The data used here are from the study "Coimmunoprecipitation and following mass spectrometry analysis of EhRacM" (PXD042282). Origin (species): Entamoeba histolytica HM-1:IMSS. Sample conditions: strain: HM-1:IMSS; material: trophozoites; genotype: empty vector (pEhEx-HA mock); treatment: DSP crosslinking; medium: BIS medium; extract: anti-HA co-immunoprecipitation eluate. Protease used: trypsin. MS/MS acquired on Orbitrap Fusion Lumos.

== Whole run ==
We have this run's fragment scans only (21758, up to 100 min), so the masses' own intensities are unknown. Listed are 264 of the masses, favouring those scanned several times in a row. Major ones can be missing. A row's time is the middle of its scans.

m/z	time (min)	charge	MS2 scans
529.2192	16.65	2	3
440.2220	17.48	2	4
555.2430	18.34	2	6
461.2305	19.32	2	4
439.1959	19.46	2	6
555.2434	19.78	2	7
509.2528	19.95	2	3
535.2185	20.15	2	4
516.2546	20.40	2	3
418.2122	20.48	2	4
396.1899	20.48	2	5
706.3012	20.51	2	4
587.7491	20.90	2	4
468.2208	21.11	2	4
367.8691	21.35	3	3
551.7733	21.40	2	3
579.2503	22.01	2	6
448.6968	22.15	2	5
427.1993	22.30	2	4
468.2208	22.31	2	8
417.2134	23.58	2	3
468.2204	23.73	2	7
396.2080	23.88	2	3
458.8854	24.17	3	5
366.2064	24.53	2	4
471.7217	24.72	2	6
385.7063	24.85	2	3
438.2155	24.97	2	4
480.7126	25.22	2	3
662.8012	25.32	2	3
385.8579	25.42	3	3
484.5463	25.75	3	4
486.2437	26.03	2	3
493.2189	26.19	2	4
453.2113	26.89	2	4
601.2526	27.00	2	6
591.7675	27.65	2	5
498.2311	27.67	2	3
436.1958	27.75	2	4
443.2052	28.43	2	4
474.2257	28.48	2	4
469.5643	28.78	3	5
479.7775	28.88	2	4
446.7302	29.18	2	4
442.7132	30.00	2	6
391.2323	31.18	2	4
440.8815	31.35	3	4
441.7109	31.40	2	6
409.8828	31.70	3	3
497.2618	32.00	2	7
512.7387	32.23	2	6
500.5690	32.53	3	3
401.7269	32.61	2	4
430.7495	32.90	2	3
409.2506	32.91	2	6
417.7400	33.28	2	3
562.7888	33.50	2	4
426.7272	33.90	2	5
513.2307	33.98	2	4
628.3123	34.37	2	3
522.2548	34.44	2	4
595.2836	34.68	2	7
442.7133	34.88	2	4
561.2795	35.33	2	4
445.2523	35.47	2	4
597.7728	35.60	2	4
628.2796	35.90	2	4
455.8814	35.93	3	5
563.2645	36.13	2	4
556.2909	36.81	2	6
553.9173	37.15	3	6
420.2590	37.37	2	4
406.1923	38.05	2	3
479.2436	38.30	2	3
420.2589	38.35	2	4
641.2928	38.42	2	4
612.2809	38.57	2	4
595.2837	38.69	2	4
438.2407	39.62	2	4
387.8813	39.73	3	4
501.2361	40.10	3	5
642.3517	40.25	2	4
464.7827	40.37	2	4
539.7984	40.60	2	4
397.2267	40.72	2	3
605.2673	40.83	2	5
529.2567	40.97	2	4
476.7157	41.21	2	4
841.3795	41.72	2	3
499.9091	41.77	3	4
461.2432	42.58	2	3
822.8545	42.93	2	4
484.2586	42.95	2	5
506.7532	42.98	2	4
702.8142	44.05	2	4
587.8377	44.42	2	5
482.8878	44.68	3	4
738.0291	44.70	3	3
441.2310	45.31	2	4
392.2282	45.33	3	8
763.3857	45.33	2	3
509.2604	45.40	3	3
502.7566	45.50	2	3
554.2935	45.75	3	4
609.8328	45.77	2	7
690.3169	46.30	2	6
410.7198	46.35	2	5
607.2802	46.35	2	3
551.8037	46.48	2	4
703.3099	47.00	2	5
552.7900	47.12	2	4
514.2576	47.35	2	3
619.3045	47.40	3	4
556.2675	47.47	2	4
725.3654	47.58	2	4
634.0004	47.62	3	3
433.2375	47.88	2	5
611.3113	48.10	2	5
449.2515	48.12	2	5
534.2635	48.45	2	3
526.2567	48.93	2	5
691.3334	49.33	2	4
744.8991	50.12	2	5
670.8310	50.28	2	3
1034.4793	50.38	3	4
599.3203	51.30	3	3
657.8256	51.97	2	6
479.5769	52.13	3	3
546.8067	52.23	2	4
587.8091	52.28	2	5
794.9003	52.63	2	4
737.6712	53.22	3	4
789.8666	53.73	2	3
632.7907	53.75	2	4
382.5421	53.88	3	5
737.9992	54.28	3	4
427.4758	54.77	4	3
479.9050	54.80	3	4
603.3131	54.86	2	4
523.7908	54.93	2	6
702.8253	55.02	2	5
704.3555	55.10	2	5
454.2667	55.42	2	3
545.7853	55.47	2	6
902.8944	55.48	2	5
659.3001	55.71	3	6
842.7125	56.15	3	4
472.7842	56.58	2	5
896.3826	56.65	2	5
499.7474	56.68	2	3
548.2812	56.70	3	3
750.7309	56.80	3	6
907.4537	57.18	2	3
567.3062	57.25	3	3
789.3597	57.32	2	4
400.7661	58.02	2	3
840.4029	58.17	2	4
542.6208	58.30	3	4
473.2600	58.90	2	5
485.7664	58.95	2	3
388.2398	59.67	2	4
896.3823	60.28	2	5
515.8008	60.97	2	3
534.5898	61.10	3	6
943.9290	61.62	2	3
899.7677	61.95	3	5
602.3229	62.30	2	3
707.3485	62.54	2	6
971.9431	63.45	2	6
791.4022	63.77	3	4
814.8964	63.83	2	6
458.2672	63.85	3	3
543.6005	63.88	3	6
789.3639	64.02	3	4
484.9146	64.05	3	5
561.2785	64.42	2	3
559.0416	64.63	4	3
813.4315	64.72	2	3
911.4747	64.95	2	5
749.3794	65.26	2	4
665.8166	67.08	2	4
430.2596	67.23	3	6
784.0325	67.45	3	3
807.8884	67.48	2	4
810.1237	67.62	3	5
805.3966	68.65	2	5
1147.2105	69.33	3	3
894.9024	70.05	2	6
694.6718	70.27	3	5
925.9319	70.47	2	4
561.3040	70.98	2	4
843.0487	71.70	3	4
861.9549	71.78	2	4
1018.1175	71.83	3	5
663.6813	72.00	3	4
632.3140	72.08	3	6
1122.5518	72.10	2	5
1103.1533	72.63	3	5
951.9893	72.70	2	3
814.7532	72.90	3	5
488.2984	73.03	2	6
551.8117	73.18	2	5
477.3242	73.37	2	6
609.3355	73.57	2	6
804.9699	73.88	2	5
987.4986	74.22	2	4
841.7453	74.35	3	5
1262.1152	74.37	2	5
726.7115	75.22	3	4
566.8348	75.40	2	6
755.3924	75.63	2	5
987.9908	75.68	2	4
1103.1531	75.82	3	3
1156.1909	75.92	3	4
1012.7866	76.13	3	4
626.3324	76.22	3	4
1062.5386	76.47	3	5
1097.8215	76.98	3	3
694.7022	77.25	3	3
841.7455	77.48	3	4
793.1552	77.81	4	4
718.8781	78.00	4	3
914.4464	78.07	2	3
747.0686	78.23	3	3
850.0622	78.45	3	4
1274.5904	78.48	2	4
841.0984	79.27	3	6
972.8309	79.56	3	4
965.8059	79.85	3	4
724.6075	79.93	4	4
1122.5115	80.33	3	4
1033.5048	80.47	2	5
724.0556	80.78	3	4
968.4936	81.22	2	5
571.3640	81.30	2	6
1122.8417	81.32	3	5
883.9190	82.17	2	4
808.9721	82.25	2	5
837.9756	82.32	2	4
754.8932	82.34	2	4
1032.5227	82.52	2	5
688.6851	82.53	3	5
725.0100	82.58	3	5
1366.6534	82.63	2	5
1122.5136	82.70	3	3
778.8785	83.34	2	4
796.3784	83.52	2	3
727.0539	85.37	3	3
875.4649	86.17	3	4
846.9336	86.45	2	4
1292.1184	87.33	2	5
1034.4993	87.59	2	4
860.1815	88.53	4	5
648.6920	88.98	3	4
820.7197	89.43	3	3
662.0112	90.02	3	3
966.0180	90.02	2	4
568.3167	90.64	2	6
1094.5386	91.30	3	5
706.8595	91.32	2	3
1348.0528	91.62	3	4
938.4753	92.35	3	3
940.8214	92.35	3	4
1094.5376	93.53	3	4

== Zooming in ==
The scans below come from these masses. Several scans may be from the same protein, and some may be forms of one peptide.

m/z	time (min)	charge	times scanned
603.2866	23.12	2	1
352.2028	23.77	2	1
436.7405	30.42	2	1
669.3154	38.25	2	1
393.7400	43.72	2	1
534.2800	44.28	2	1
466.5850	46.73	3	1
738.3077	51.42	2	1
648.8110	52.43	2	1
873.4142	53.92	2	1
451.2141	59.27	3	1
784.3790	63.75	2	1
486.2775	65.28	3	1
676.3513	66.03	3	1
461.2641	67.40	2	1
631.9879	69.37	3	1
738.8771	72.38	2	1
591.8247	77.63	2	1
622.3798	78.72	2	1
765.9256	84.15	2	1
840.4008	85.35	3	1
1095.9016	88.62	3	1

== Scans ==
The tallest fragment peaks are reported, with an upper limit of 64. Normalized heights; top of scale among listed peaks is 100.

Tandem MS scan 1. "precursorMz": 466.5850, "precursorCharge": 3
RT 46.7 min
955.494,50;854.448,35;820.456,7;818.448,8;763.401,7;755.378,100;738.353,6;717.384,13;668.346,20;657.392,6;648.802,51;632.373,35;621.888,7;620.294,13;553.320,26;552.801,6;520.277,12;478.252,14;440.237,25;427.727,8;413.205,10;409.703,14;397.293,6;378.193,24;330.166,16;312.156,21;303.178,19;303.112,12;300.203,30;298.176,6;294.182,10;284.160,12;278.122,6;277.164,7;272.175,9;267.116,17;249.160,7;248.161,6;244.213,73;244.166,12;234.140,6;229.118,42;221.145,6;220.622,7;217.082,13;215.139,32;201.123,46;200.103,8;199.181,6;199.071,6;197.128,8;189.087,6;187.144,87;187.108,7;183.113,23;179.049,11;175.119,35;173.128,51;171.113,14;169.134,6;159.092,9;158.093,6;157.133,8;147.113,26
Ranking:
  LDTLTVSDIHQR, 99%
From: Phosphofructokinase, putative (EHI_187040, C4LVS1)
Peak annotations:
755.378	y_6
187.144	internal-TL-CO
955.494	y_8
201.123	a_2
229.118	b_2
175.119	y_1
854.448	y_7
215.139	internal-TL
553.320	y_4
440.237	y_3
378.193	y_6 2+
312.156	b_3-H2O
668.346	y_5
303.178	y_2
330.166	b_3
478.252	y_8 2+
217.082	internal-DT
427.727	y_7 2+
197.128	internal-TL-H2O
277.164	y_4 2+
187.108	internal-VS
220.622	y_3 2+
738.353	y_6-NH3
189.087	internal-DT-CO
158.093	y_1-NH3
199.071	internal-DT-H2O

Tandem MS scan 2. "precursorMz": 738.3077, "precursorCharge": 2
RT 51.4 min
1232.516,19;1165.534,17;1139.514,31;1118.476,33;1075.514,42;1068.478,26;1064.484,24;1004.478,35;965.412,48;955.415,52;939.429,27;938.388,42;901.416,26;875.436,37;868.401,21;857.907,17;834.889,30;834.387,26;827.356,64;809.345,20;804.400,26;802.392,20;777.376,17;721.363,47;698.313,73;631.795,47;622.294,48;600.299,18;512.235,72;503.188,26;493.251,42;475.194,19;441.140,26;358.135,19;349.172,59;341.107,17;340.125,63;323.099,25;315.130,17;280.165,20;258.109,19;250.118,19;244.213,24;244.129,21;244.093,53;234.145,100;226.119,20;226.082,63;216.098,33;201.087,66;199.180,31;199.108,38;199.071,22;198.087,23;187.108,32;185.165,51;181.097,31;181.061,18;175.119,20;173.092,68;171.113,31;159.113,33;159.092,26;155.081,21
Ranking:
  ENNYQEWYDSK, 99%
From: Uncharacterized protein (EHI_035410, C4LXX2)
Peak annotations:
234.145	y_2
698.313	y_5
512.235	y_4
827.356	y_6
340.125	b_3-H2O
226.082	b_2-H2O
349.172	y_3
244.093	b_2
955.415	y_7
938.388	y_7-NH3
216.098	a_2
1118.476	y_8
159.092	immonium W
503.188	b_4-H2O
809.345	y_6-H2O
1232.516	y_9
358.135	b_3
341.107	b_3-NH3
Likely interfering peptide: AENTQDGIDKAEAM[Oxidation]VEFNGR (3+, m/z 737.67): y_1 175.119, b_2 201.087, b_3 315.130, y_4 493.251, y_5 622.294, y_6 721.363, y_7 868.401, y_8 939.429, y_9 1068.478, y_10 1139.514

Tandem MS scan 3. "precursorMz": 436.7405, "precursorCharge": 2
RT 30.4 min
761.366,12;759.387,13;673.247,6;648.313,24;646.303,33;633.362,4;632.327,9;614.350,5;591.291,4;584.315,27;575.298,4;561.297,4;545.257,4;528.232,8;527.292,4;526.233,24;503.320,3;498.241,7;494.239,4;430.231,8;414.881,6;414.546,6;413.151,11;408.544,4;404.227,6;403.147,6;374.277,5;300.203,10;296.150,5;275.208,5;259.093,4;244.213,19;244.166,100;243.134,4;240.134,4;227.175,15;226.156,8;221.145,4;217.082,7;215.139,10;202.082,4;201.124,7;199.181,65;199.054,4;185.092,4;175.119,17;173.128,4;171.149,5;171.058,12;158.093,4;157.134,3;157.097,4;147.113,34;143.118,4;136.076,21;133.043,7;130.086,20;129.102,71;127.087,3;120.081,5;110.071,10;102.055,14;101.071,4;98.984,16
Ranking:
  ILTDADPK, 99%
From: 4Fe-4S ferredoxin-type domain-containing protein (EHI_194430, C4LZV6)
Peak annotations:
244.166	y_2
129.102	y_1-H2O
199.181	a_2
147.113	y_1
646.303	y_6
130.086	y_1-NH3
227.175	b_2
759.387	y_7
430.231	y_4
226.156	y_2-H2O
528.232	y_5-NH3
403.147	internal-TDAD
545.257	y_5

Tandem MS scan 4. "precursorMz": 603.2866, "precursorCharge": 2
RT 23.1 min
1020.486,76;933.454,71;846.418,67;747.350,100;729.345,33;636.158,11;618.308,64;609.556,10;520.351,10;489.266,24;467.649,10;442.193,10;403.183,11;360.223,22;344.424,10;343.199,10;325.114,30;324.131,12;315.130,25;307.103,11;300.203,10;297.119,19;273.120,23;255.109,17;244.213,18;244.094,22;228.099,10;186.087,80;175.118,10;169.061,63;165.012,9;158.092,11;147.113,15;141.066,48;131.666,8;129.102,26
Ranking:
  ANSSVEEENVK, 99%
From: Uncharacterized protein (EHI_035410, C4LXX2)
Peak annotations:
747.350	y_6
186.087	b_2
1020.486	y_9
933.454	y_8
846.418	y_7
618.308	y_5
169.061	b_2-NH3
729.345	y_6-H2O
129.102	y_1-H2O
489.266	y_4
273.120	b_3
244.094	internal-EN
360.223	y_3
255.109	b_3-H2O
147.113	y_1
403.183	internal-SSVE
158.092	a_2
442.193	b_5-NH3
343.199	y_3-NH3

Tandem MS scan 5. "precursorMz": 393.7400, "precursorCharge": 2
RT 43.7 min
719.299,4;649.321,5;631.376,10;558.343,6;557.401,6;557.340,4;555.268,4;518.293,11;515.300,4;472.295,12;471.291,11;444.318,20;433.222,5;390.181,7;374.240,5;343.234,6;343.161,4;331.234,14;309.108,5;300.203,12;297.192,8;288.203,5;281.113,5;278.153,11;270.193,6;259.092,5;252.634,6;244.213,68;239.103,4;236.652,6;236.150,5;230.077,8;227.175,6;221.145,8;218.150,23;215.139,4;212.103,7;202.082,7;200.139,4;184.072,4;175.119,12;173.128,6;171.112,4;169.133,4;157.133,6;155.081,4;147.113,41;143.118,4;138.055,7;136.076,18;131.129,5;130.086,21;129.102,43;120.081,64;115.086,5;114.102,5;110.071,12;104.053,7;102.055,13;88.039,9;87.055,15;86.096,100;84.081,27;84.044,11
Ranking:
  NDLLIAK, 99%
From: Phosphofructokinase, putative (EHI_187040, C4LVS1)
Peak annotations:
86.096	immonium L/I
129.102	y_1-H2O
147.113	y_1
84.081	immonium K-NH3
218.150	y_2
130.086	y_1-NH3
444.318	y_4
87.055	a_1
331.234	y_3
88.039	immonium D
230.077	b_2
202.082	a_2
557.401	y_5
343.161	b_3
200.139	y_2-H2O

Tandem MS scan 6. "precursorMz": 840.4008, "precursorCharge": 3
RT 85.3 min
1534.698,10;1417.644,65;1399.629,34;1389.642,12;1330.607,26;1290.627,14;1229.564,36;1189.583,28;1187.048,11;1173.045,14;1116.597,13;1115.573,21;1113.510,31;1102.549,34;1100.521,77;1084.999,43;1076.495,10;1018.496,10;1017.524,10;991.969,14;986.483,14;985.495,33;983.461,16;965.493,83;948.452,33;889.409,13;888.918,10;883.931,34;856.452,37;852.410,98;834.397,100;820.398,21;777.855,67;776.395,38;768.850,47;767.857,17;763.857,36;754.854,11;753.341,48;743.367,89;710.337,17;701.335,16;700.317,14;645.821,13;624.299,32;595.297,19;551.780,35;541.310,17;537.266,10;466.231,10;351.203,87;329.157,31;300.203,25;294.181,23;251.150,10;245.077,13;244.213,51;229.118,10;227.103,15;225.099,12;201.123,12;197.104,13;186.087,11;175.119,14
Ranking:
  RGDVLSDLEDETSHLVESADGFK, 99%
From: Longin-type vesicle-associated membrane protein, putative (EHI_170040, A0A8U0WPP3)
Peak annotations:
834.397	b_15 2+
852.410	y_8
743.367	b_7
351.203	y_3
965.493	y_9
1100.521	b_10
777.855	b_14 2+
1417.644	b_13
753.341	y_7
768.850	b_14-H2O 2+
1084.999	b_20 2+
856.452	b_8
1229.564	b_11
551.780	y_10 2+
1102.549	y_10
883.931	b_16 2+
1399.629	b_13-H2O
985.495	b_9
948.452	b_17 2+
624.299	y_6
329.157	b_3
1113.510	b_21 2+
1189.583	y_11
1330.607	b_12
294.181	y_2
595.297	y_11 2+
710.337	y_13 2+
767.857	y_14 2+
541.310	b_5
983.461	b_18-NH3 2+
701.335	y_13-H2O 2+
991.969	b_18 2+
1290.627	y_12
1173.045	y_22-H2O 2+
700.317	b_13-H2O 2+
245.077	internal-ED
197.104	b_2-NH3
645.821	y_12 2+
1389.642	a_13
201.123	internal-LS
225.099	internal-SH
1187.048	b_22 2+
1076.495	b_20-NH3 2+
466.231	y_4
537.266	y_5
229.118	internal-DL
251.150	internal-HL
1534.698	y_14
888.918	y_16 2+

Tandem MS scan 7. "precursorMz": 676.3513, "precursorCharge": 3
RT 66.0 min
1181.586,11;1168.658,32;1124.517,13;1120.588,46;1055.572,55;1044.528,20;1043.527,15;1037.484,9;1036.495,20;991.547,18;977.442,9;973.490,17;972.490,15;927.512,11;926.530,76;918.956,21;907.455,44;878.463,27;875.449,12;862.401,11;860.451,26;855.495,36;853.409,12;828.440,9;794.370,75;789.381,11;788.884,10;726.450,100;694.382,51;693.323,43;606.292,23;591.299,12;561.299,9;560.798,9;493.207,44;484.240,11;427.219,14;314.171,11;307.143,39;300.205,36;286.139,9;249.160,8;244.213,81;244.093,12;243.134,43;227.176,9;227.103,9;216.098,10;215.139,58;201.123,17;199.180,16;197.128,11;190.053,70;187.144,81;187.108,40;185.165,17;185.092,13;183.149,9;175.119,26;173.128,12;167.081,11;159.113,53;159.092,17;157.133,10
Ranking:
  KPEEPLPSLEITSLGEC[Carbamidomethyl]K, 99%
From: Phosphofructokinase, putative (EHI_187040, C4LVS1)
Peak annotations:
794.370	y_7
694.382	b_6
1120.588	b_10
907.455	y_8
493.207	y_4
693.323	y_6
307.143	y_2
878.463	b_8
860.451	b_8-H2O
606.292	y_5
1036.495	y_9
991.547	b_9
427.219	internal-PSLE
484.240	b_4
561.299	b_10 2+ iso1
560.798	b_10 2+

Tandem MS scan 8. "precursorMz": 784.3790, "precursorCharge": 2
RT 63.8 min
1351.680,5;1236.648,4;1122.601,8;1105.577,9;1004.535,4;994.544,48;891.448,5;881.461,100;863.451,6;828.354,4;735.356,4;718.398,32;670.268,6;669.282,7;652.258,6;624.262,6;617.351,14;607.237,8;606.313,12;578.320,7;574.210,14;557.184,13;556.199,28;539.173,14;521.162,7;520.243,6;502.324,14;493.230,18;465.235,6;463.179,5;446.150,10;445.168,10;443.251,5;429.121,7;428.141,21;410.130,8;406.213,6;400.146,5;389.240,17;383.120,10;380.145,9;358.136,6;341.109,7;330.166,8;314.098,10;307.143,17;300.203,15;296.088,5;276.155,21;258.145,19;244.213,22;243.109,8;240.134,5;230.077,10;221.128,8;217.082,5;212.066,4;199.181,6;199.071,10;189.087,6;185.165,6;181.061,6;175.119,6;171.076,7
Ranking:
  ESDNQIYTDLIEK, 99%
From: Uncharacterized protein (EHI_035410, C4LXX2)
Peak annotations:
881.461	y_7
994.544	y_8
718.398	y_6
556.199	b_5-H2O
276.155	y_2
428.141	b_4-H2O
258.145	y_2-H2O
493.230	internal-IYTD
389.240	y_3
502.324	y_4
574.210	b_5
617.351	y_5
557.184	b_5-NH3
199.071	b_2-H2O
445.168	internal-SDNQ
314.098	b_3-H2O
230.077	internal-DN
446.150	b_4
1105.577	y_9-NH3
380.145	internal-YTD
1122.601	y_9
243.109	internal-NQ
330.166	internal-TDL
669.282	b_6-H2O
429.121	b_4-NH3
863.451	y_7-H2O
358.136	internal-DNQ
670.268	b_6-NH3
189.087	a_2
217.082	b_2
443.251	internal-TDLI
1351.680	y_11
1236.648	y_10

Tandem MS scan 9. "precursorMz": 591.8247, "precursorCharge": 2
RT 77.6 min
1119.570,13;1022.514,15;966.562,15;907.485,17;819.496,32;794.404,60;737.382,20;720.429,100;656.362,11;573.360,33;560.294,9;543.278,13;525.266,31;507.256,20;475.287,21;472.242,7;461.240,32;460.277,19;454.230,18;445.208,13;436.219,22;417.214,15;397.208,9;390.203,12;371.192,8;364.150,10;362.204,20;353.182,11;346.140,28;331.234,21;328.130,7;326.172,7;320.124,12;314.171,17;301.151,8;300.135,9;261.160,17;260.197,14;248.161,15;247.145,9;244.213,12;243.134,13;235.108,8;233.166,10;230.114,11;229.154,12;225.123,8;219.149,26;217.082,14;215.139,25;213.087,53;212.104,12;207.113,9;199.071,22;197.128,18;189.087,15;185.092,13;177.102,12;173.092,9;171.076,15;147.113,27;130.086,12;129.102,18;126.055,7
Ranking:
  ESFVFLEAIK, 99%
From: Longin-type vesicle-associated membrane protein, putative (EHI_170040, A0A8U0WPP3)
Peak annotations:
720.429	y_6
573.360	y_5
819.496	y_7
461.240	internal-FLEA
346.140	b_3-H2O
147.113	y_1
199.071	b_2-H2O
331.234	y_3
460.277	y_4
129.102	y_1-H2O
314.171	internal-LEA
189.087	a_2
966.562	y_8
217.082	b_2
260.197	y_2
445.208	b_4-H2O
130.086	y_1-NH3
390.203	internal-FLE
364.150	b_3
Likely interfering peptide: EIQTALPDLGFDLNTK (3+, m/z 592.31): b_2 243.134, y_2 248.161, y_3 362.204, b_3 371.192, b_4 472.242, y_4 475.287, b_5 543.278, b_6 656.362, y_6 737.382, y_7 794.404, y_8 907.485, y_9 1022.514, y_10 1119.570

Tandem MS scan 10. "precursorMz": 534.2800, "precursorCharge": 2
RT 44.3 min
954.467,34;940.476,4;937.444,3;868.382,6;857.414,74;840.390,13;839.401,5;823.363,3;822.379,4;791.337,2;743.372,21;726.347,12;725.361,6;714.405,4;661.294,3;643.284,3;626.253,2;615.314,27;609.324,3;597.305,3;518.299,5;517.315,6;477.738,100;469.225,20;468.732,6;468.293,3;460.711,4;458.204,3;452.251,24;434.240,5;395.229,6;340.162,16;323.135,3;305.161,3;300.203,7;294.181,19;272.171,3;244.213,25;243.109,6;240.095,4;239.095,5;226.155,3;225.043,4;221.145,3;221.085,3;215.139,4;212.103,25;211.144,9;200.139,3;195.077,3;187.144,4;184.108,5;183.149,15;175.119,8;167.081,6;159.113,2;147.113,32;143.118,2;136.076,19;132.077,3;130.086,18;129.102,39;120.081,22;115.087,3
Ranking:
  LPNQYGTFK, 99%
From: Uncharacterized protein (EHI_023330, C4LUP4)
Peak annotations:
477.738	y_8 2+
857.414	y_7
129.102	y_1-H2O
954.467	y_8
147.113	y_1
615.314	y_5
212.103	internal-PN
452.251	y_4
120.081	immonium F
743.372	y_6
469.225	y_8-NH3 2+
294.181	y_2
136.076	immonium Y
130.086	y_1-NH3
340.162	internal-PNQ
183.149	a_2
840.390	y_7-NH3
726.347	y_6-NH3
211.144	b_2
243.109	internal-NQ
468.732	y_8-H2O 2+
725.361	y_6-H2O
395.229	y_3
184.108	internal-PN-CO
839.401	y_7-H2O
434.240	y_4-H2O
661.294	internal-PNQYGT
597.305	y_5-H2O
937.444	y_8-NH3

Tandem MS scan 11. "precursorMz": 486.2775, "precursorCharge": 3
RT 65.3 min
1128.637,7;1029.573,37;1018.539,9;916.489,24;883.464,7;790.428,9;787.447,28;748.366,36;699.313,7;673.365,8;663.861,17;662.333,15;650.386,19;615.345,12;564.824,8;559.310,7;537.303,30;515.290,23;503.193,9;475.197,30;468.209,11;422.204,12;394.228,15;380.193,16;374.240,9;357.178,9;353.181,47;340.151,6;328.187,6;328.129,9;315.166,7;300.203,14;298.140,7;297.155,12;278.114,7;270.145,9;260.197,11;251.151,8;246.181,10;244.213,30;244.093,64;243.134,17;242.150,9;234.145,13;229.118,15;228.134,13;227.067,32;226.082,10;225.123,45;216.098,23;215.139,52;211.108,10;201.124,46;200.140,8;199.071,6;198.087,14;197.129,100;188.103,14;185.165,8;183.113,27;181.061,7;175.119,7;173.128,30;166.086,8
Ranking:
  INTVLEHIYNLK, 99%
From: Uncharacterized protein (EHI_035410, C4LXX2)
Peak annotations:
1029.573	y_8
537.303	y_4
787.447	y_6
916.489	y_7
515.290	y_8 2+
650.386	y_5
663.861	y_11-NH3 2+
380.193	internal-LEH
394.228	y_6 2+
228.134	b_2
615.345	y_10 2+
297.155	internal-NTV-H2O
260.197	y_2
211.108	b_2-NH3
374.240	y_3
200.140	a_2
564.824	y_9 2+
1128.637	y_9
315.166	internal-NTV

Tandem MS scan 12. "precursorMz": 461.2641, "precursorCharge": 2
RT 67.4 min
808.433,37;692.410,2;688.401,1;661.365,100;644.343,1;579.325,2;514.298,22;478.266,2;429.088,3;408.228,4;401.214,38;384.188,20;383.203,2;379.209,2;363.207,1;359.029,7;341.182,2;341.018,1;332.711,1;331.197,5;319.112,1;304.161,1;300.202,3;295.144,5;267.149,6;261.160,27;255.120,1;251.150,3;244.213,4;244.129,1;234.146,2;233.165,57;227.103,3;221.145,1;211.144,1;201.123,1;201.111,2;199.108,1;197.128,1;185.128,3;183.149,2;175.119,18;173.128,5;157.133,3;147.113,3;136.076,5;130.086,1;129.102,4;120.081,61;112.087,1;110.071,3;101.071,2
Ranking:
  IFFIPER, 99%
From: Phosphofructokinase, putative (EHI_187040, C4LVS1)
Peak annotations:
661.365	y_5
120.081	immonium F
233.165	a_2
401.214	y_3
808.433	y_6
261.160	b_2
514.298	y_4
384.188	y_3-NH3
175.119	y_1
267.149	internal-FF-CO
295.144	internal-FF
408.228	b_3
227.103	internal-PE
183.149	internal-IP-CO
383.203	y_3-H2O
211.144	internal-IP
199.108	internal-PE-CO
644.343	y_5-NH3
112.087	immonium R-NH3
304.161	y_2

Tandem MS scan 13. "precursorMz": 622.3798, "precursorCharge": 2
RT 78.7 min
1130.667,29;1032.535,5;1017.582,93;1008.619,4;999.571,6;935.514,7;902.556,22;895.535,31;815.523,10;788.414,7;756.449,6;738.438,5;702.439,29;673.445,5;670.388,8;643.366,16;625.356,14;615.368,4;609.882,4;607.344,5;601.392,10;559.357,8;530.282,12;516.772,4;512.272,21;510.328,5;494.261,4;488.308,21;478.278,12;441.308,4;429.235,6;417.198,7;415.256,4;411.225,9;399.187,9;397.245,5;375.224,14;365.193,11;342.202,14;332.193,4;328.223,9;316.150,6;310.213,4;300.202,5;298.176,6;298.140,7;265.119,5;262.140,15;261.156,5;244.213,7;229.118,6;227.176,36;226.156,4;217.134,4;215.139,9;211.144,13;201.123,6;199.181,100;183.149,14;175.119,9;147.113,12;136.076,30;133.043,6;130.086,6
Ranking:
  ILDSITLLIDK, 99%
From: Rho-GAP domain-containing protein (EHI_068530, C4LU44)
Peak annotations:
199.181	a_2
1017.582	y_9
227.176	b_2
1130.667	y_10
702.439	y_6
902.556	y_8
488.308	y_4
643.366	b_6
262.140	y_2
375.224	y_3
625.356	b_6-H2O
342.202	b_3
147.113	y_1
601.392	y_5
815.523	y_7
411.225	b_4-H2O
215.139	internal-IT
328.223	internal-ITL
298.140	internal-LDS-H2O
417.198	internal-DSIT
756.449	b_7
316.150	internal-LDS
999.571	y_9-H2O
229.118	internal-LD
201.123	internal-SI
429.235	b_4
130.086	y_1-NH3
738.438	b_7-H2O
310.213	internal-ITL-H2O
441.308	internal-ITLL
415.256	internal-SITL
615.368	a_6

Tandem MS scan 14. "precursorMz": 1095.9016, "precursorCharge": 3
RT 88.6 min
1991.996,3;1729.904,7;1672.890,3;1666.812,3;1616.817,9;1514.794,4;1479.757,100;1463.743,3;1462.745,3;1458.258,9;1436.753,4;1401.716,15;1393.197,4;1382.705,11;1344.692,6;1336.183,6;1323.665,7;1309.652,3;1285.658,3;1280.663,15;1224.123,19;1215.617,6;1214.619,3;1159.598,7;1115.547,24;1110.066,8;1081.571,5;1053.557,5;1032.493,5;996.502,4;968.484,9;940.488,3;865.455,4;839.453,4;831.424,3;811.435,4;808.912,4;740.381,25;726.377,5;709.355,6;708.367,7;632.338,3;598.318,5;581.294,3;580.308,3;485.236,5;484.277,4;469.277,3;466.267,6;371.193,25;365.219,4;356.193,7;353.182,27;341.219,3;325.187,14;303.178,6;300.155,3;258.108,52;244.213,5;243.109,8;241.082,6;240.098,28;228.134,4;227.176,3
Ranking:
  EQILNQIEVNIFDLHPPAVPAWELSEQR, 99%
From: Rho-GAP domain-containing protein (EHI_068530, C4LU44)
Peak annotations:
1479.757	y_13
258.108	b_2
240.098	b_2-H2O
353.182	b_3-H2O
740.381	y_13 2+
371.193	b_3
1115.547	y_9
1224.123	y_21 2+
1280.663	y_22 2+
1401.716	y_24 2+
1382.705	y_12
1616.817	y_14
1458.258	y_25 2+
1110.066	y_19 2+
243.109	internal-NQ
708.367	b_6-H2O
1159.598	y_20 2+
1729.904	y_15
356.193	internal-LNQ
1215.617	y_21-NH3 2+
1336.183	y_23-NH3 2+
466.267	b_4-H2O
1344.692	y_23 2+
241.082	b_2-NH3
303.178	y_2
709.355	b_6-NH3
726.377	b_6
598.318	b_5
485.236	internal-NQIE
484.277	b_4
808.912	y_14 2+
996.502	y_17 2+
228.134	internal-LN
365.219	internal-PPAV
865.455	y_15 2+
1393.197	y_24-NH3 2+
1514.794	y_26 2+
1463.743	y_13-NH3 iso1
581.294	b_5-NH3
1462.745	y_13-NH3
341.219	internal-ILN
632.338	y_5
227.176	internal-IL
469.277	internal-QILN
1285.658	y_11
1214.619	y_10
1991.996	y_17
580.308	b_5-H2O

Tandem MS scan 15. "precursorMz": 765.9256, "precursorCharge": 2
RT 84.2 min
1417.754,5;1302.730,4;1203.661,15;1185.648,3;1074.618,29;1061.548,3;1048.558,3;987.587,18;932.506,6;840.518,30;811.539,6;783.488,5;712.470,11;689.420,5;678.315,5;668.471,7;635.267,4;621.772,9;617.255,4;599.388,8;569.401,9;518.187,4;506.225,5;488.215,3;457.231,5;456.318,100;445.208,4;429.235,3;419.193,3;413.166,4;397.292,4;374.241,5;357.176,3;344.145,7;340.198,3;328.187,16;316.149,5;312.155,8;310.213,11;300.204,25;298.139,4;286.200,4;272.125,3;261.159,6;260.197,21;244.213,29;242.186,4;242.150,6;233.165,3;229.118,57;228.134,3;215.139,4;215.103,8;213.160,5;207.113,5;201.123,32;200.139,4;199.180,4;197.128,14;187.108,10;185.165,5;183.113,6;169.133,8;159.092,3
Ranking:
  IDVESFGDVIPVLK, 99%
From: 4Fe-4S ferredoxin-type domain-containing protein (EHI_194430, C4LZV6)
Peak annotations:
456.318	y_4
229.118	b_2
201.123	a_2
840.518	y_8
1074.618	y_10
260.197	y_2
987.587	y_9
328.187	b_3
1203.661	y_11
197.128	internal-PV
310.213	internal-VIP
187.108	internal-DV-CO
569.401	y_5
215.103	internal-DV
169.133	internal-PV-CO
344.145	internal-DVE
668.471	y_6
185.165	internal-VI-CO
213.160	internal-VI
457.231	b_4
316.149	internal-VES
1417.754	y_13
1302.730	y_12
242.186	y_2-H2O
298.139	internal-VES-H2O
1185.648	y_11-H2O
429.235	a_4
272.125	internal-GDV
419.193	internal-FGDV

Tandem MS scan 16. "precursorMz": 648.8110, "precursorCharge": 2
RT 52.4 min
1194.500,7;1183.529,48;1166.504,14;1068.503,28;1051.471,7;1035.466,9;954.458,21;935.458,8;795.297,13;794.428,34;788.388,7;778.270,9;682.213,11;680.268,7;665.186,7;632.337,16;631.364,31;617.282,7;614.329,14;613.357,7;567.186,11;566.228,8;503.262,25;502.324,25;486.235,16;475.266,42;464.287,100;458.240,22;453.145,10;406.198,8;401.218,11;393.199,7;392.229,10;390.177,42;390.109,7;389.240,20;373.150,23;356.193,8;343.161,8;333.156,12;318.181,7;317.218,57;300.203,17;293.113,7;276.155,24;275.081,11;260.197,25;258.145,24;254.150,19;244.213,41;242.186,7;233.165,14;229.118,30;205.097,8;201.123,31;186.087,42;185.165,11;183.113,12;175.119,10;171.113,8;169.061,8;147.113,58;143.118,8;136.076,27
Ranking:
  IDNC[Carbamidomethyl]YELIEK, 99%
From: Uncharacterized protein (EHI_035410, C4LXX2)
Peak annotations:
147.113	y_1
1183.529	y_9
794.428	y_6
201.123	a_2
631.364	y_5
229.118	b_2
1068.503	y_8
136.076	immonium Y
502.324	y_4
276.155	y_2
258.145	y_2-H2O
954.458	y_7
389.240	y_3
1166.504	y_9-NH3
795.297	b_6
567.186	internal-NC[Carbamidomethyl]YE
453.145	internal-C[Carbamidomethyl]YE
778.270	b_6-NH3
343.161	b_3
566.228	internal-C[Carbamidomethyl]YEL
406.198	internal-YEL
390.109	internal-DNC[Carbamidomethyl]
613.357	y_5-H2O
1051.471	y_8-NH3

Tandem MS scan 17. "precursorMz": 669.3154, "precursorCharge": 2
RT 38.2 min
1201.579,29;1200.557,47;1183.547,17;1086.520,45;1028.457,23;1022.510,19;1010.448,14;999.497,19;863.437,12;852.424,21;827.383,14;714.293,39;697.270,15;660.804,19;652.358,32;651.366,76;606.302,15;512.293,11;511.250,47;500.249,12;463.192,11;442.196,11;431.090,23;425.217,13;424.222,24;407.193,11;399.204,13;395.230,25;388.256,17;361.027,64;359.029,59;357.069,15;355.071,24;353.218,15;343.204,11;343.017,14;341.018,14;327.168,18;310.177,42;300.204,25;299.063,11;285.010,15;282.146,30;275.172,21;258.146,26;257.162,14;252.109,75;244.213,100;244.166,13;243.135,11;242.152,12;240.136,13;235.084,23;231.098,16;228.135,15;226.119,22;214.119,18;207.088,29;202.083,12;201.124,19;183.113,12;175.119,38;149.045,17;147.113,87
Ranking:
  HNSFNNLSNYK, 99%
From: Uncharacterized protein (EHI_023330, C4LUP4)
Peak annotations:
147.113	y_1
252.109	b_2
511.250	y_4
1200.557	y_10
1086.520	y_9
310.177	y_2
714.293	b_6
424.222	y_3
235.084	b_2-NH3
1028.457	b_9
852.424	y_7
660.804	prec-NH3 2+
999.497	y_8
1183.547	y_10-NH3
697.270	b_6-NH3
827.383	b_7
1010.448	b_9-H2O
500.249	y_8 2+
463.192	internal-NSFN
407.193	y_3-NH3

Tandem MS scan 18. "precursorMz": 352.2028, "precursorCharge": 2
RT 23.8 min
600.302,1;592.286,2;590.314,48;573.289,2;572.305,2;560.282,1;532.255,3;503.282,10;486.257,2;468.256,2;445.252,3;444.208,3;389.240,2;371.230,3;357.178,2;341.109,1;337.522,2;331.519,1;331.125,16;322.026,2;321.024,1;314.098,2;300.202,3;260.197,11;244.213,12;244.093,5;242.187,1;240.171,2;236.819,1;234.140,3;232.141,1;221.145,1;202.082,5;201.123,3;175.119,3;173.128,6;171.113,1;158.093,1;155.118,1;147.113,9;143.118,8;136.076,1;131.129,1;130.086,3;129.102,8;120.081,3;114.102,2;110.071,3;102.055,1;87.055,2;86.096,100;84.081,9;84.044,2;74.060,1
Ranking:
  LSGVEAK, 55%
  GSGLELK, 10%
  another sequence or form, 35%
More than one sequence is compatible with the scan.
From: Peptidase T, putative (EHI_158320, C4M2F1), if the peptide is right
Peak annotations, assuming the first:
86.096	immonium L/I
590.314	y_6
503.282	y_5
147.113	y_1
84.081	immonium K-NH3
129.102	y_1-H2O
173.128	a_2
201.123	b_2
130.086	y_1-NH3
84.044	immonium E-H2O
486.257	b_5
572.305	y_6-H2O
573.289	y_6-NH3
357.178	internal-GVEA
102.055	immonium E

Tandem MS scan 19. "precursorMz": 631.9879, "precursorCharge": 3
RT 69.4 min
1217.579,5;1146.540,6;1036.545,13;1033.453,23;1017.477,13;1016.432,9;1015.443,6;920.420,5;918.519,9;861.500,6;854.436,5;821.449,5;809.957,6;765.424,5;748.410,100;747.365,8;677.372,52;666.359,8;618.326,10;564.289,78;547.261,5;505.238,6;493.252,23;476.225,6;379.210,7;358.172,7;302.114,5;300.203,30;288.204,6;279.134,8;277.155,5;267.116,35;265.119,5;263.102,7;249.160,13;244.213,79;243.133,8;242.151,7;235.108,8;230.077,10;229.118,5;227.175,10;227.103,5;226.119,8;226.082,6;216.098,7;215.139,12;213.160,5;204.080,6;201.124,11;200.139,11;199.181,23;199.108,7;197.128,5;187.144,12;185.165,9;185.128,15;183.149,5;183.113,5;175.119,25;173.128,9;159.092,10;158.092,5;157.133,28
Ranking:
  NKDFLENDGIAIANGFR, 99%
From: Iron hydrogenase, putative (EHI_159640, C4LX44)
Peak annotations:
748.410	y_7
564.289	y_5
677.372	y_6
157.133	internal-IA-CO
175.119	y_1
1033.453	b_9
493.252	y_4
185.128	internal-IA
215.139	internal-LE-CO
230.077	internal-ND
618.326	b_5
918.519	y_9
1016.432	b_9-NH3
243.133	internal-LE
235.108	internal-DF-CO
747.365	b_6
226.119	b_2-NH3
263.102	internal-DF
242.151	internal-GIA
379.210	y_3
358.172	b_3
861.500	y_8
476.225	y_4-NH3
1015.443	b_9-H2O
1146.540	b_10
505.238	b_4
158.092	y_1-NH3
1217.579	b_11
547.261	y_5-NH3

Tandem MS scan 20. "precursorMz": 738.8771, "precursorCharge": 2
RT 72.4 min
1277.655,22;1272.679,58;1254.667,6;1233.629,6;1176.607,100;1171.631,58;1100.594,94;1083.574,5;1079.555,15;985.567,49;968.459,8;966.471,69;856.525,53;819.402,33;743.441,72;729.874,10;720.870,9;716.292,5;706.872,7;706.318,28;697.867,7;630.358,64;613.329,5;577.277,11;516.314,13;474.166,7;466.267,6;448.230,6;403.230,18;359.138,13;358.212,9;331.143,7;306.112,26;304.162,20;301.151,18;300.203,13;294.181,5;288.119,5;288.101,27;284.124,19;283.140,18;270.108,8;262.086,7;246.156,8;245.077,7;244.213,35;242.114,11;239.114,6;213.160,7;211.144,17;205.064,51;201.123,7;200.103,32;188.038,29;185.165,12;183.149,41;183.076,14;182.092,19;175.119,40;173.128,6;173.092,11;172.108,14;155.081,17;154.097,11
Ranking:
  GM[Oxidation]TADELINLVER, 90%
From: Uncharacterized protein (EHI_023330, C4LUP4)
Peak annotations:
1100.594	y_9
743.441	y_6
630.358	y_5
1272.679	y_11
1171.631	y_10
856.525	y_7
205.064	b_2
985.567	y_8
175.119	y_1
288.101	b_3-H2O
306.112	b_3
304.162	y_2
403.230	y_3
155.081	internal-TA-H2O
516.314	y_4
359.138	b_4-H2O
185.165	internal-LV-CO
173.092	internal-TA
242.114	b_3-CH4SO
270.108	internal-TAD-H2O
213.160	internal-LV
474.166	b_5-H2O
245.077	internal-DE
706.872	prec-CH4SO 2+
1254.667	y_11-H2O
288.119	internal-TAD
1083.574	y_9-NH3
613.329	y_5-NH3
716.292	b_7-H2O

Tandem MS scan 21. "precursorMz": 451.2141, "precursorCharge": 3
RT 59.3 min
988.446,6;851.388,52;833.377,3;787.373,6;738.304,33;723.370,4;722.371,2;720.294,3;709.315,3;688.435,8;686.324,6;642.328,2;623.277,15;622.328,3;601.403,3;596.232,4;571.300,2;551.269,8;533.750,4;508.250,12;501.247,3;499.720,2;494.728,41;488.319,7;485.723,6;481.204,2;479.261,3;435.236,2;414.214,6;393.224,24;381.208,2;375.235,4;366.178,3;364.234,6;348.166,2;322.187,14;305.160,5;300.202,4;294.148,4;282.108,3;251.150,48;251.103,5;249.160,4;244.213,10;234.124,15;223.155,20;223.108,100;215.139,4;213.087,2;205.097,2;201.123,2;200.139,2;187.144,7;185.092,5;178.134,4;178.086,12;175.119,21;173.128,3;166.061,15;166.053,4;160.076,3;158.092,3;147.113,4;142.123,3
Ranking:
  SYLHLDDDAFR, 99%
From: Uncharacterized protein (EHI_023330, C4LUP4)
Peak annotations:
223.108	a_2
851.388	y_7
251.150	internal-LH
494.728	y_8 2+
738.304	y_6
393.224	y_3
175.119	y_1
223.155	internal-LH-CO
623.277	y_5
322.187	y_2
508.250	y_4
551.269	y_9 2+
364.234	internal-LHL
988.446	y_8
414.214	internal-YLH
485.723	y_8-H2O 2+
251.103	b_2
305.160	y_2-NH3
833.377	y_7-H2O
158.092	y_1-NH3
479.261	internal-LHLD
366.178	internal-HLD
501.247	b_4
720.294	y_6-H2O
481.204	internal-HLDD

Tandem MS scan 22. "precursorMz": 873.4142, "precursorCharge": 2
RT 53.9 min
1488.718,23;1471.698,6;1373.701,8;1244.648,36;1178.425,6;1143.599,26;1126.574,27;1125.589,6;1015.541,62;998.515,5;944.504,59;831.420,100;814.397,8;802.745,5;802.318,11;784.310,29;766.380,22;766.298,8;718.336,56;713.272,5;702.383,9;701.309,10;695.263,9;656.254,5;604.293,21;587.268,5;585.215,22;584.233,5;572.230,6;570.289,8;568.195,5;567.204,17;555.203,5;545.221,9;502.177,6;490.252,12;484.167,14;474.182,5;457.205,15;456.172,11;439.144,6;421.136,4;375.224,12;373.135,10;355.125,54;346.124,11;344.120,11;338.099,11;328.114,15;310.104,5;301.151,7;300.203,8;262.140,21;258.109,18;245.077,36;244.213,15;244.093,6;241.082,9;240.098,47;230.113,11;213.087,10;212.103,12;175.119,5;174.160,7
Ranking:
  EQDETQAILNNDIDK, 99%
From: Longin-type vesicle-associated membrane protein, putative (EHI_170040, A0A8U0WPP3)
Peak annotations:
831.420	y_7
1015.541	y_9
944.504	y_8
718.336	y_6
355.125	b_3-H2O
240.098	b_2-H2O
1244.648	y_11
245.077	internal-DE
784.310	b_7-H2O
1126.574	y_10-NH3
1143.599	y_10
1488.718	y_13
585.215	b_5-H2O
262.140	y_2
604.293	y_5
258.109	b_2
457.205	internal-LNND
328.114	internal-DET-H2O
484.167	b_4-H2O
490.252	y_4
375.224	y_3
230.113	a_2
344.120	internal-NND
802.318	b_7
346.124	internal-DET
373.135	b_3
701.309	y_6-NH3
241.082	b_2-NH3
814.397	y_7-NH3
1373.701	y_12
301.151	internal-TQA
502.177	b_4
244.093	internal-QD
1471.698	y_13-NH3
1125.589	y_10-H2O
713.272	b_6-H2O
998.515	y_9-NH3
474.182	a_4
587.268	y_5-NH3

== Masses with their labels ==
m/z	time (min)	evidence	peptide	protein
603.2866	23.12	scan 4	ANSSVEEENVK	Uncharacterized protein (C4LXX2)
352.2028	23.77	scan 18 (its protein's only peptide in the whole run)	LSGVEAK (uncertain)	Peptidase T, putative (C4M2F1), if the peptide is right (rests on one peptide)
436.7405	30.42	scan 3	ILTDADPK	4Fe-4S ferredoxin-type domain-containing protein (C4LZV6)
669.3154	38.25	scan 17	HNSFNNLSNYK	Uncharacterized protein (C4LUP4)
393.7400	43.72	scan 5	NDLLIAK	Phosphofructokinase, putative (C4LVS1)
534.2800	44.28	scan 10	LPNQYGTFK	Uncharacterized protein (C4LUP4)
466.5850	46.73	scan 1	LDTLTVSDIHQR	Phosphofructokinase, putative (C4LVS1)
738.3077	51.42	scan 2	ENNYQEWYDSK	Uncharacterized protein (C4LXX2)
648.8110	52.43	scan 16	IDNC[Carbamidomethyl]YELIEK	Uncharacterized protein (C4LXX2)
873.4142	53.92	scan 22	EQDETQAILNNDIDK	Longin-type vesicle-associated membrane protein, putative (A0A8U0WPP3)
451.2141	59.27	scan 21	SYLHLDDDAFR	Uncharacterized protein (C4LUP4)
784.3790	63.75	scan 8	ESDNQIYTDLIEK	Uncharacterized protein (C4LXX2)
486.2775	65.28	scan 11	INTVLEHIYNLK	Uncharacterized protein (C4LXX2)
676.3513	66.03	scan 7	KPEEPLPSLEITSLGEC[Carbamidomethyl]K	Phosphofructokinase, putative (C4LVS1)
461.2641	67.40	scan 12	IFFIPER	Phosphofructokinase, putative (C4LVS1)
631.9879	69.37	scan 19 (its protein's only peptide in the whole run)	NKDFLENDGIAIANGFR	Iron hydrogenase, putative (C4LX44) (rests on one peptide)
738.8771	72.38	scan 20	GM[Oxidation]TADELINLVER	Uncharacterized protein (C4LUP4)
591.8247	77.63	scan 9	ESFVFLEAIK	Longin-type vesicle-associated membrane protein, putative (A0A8U0WPP3)
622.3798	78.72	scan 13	ILDSITLLIDK	Rho-GAP domain-containing protein (C4LU44)
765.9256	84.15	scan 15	IDVESFGDVIPVLK	4Fe-4S ferredoxin-type domain-containing protein (C4LZV6)
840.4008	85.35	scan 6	RGDVLSDLEDETSHLVESADGFK	Longin-type vesicle-associated membrane protein, putative (A0A8U0WPP3)
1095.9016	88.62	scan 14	EQILNQIEVNIFDLHPPAVPAWELSEQR	Rho-GAP domain-containing protein (C4LU44)

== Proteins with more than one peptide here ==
- Scans 1, 5, 7 and 12: 4 peptides of Phosphofructokinase, putative (EHI_187040, C4LVS1). These scans cover residues 11-35, 78-84 and 139-150 of its 439 residues.
- Scans 2, 4, 8, 11 and 16: 5 peptides of Uncharacterized protein (EHI_035410, C4LXX2). These scans cover residues 21-32, 42-52, 65-74, 163-173 and 197-209 of its 265 residues.
- Scans 3 and 15: 2 peptides of 4Fe-4S ferredoxin-type domain-containing protein (EHI_194430, C4LZV6). These scans cover residues 67-80 and 121-128 of its 189 residues.
- Scans 6, 9 and 22: 3 peptides of Longin-type vesicle-associated membrane protein, putative (EHI_170040, A0A8U0WPP3). These scans cover residues 78-87, 135-149 and 153-175 of its 230 residues.
- Scans 10, 17, 20 and 21: 4 peptides of Uncharacterized protein (EHI_023330, C4LUP4). These scans cover residues 840-861, 883-891 and 1039-1051 of its 1060 residues.
- Scans 13 and 14: 2 peptides of Rho-GAP domain-containing protein (EHI_068530, C4LU44). These scans cover residues 651-678 and 858-868 of its 868 residues.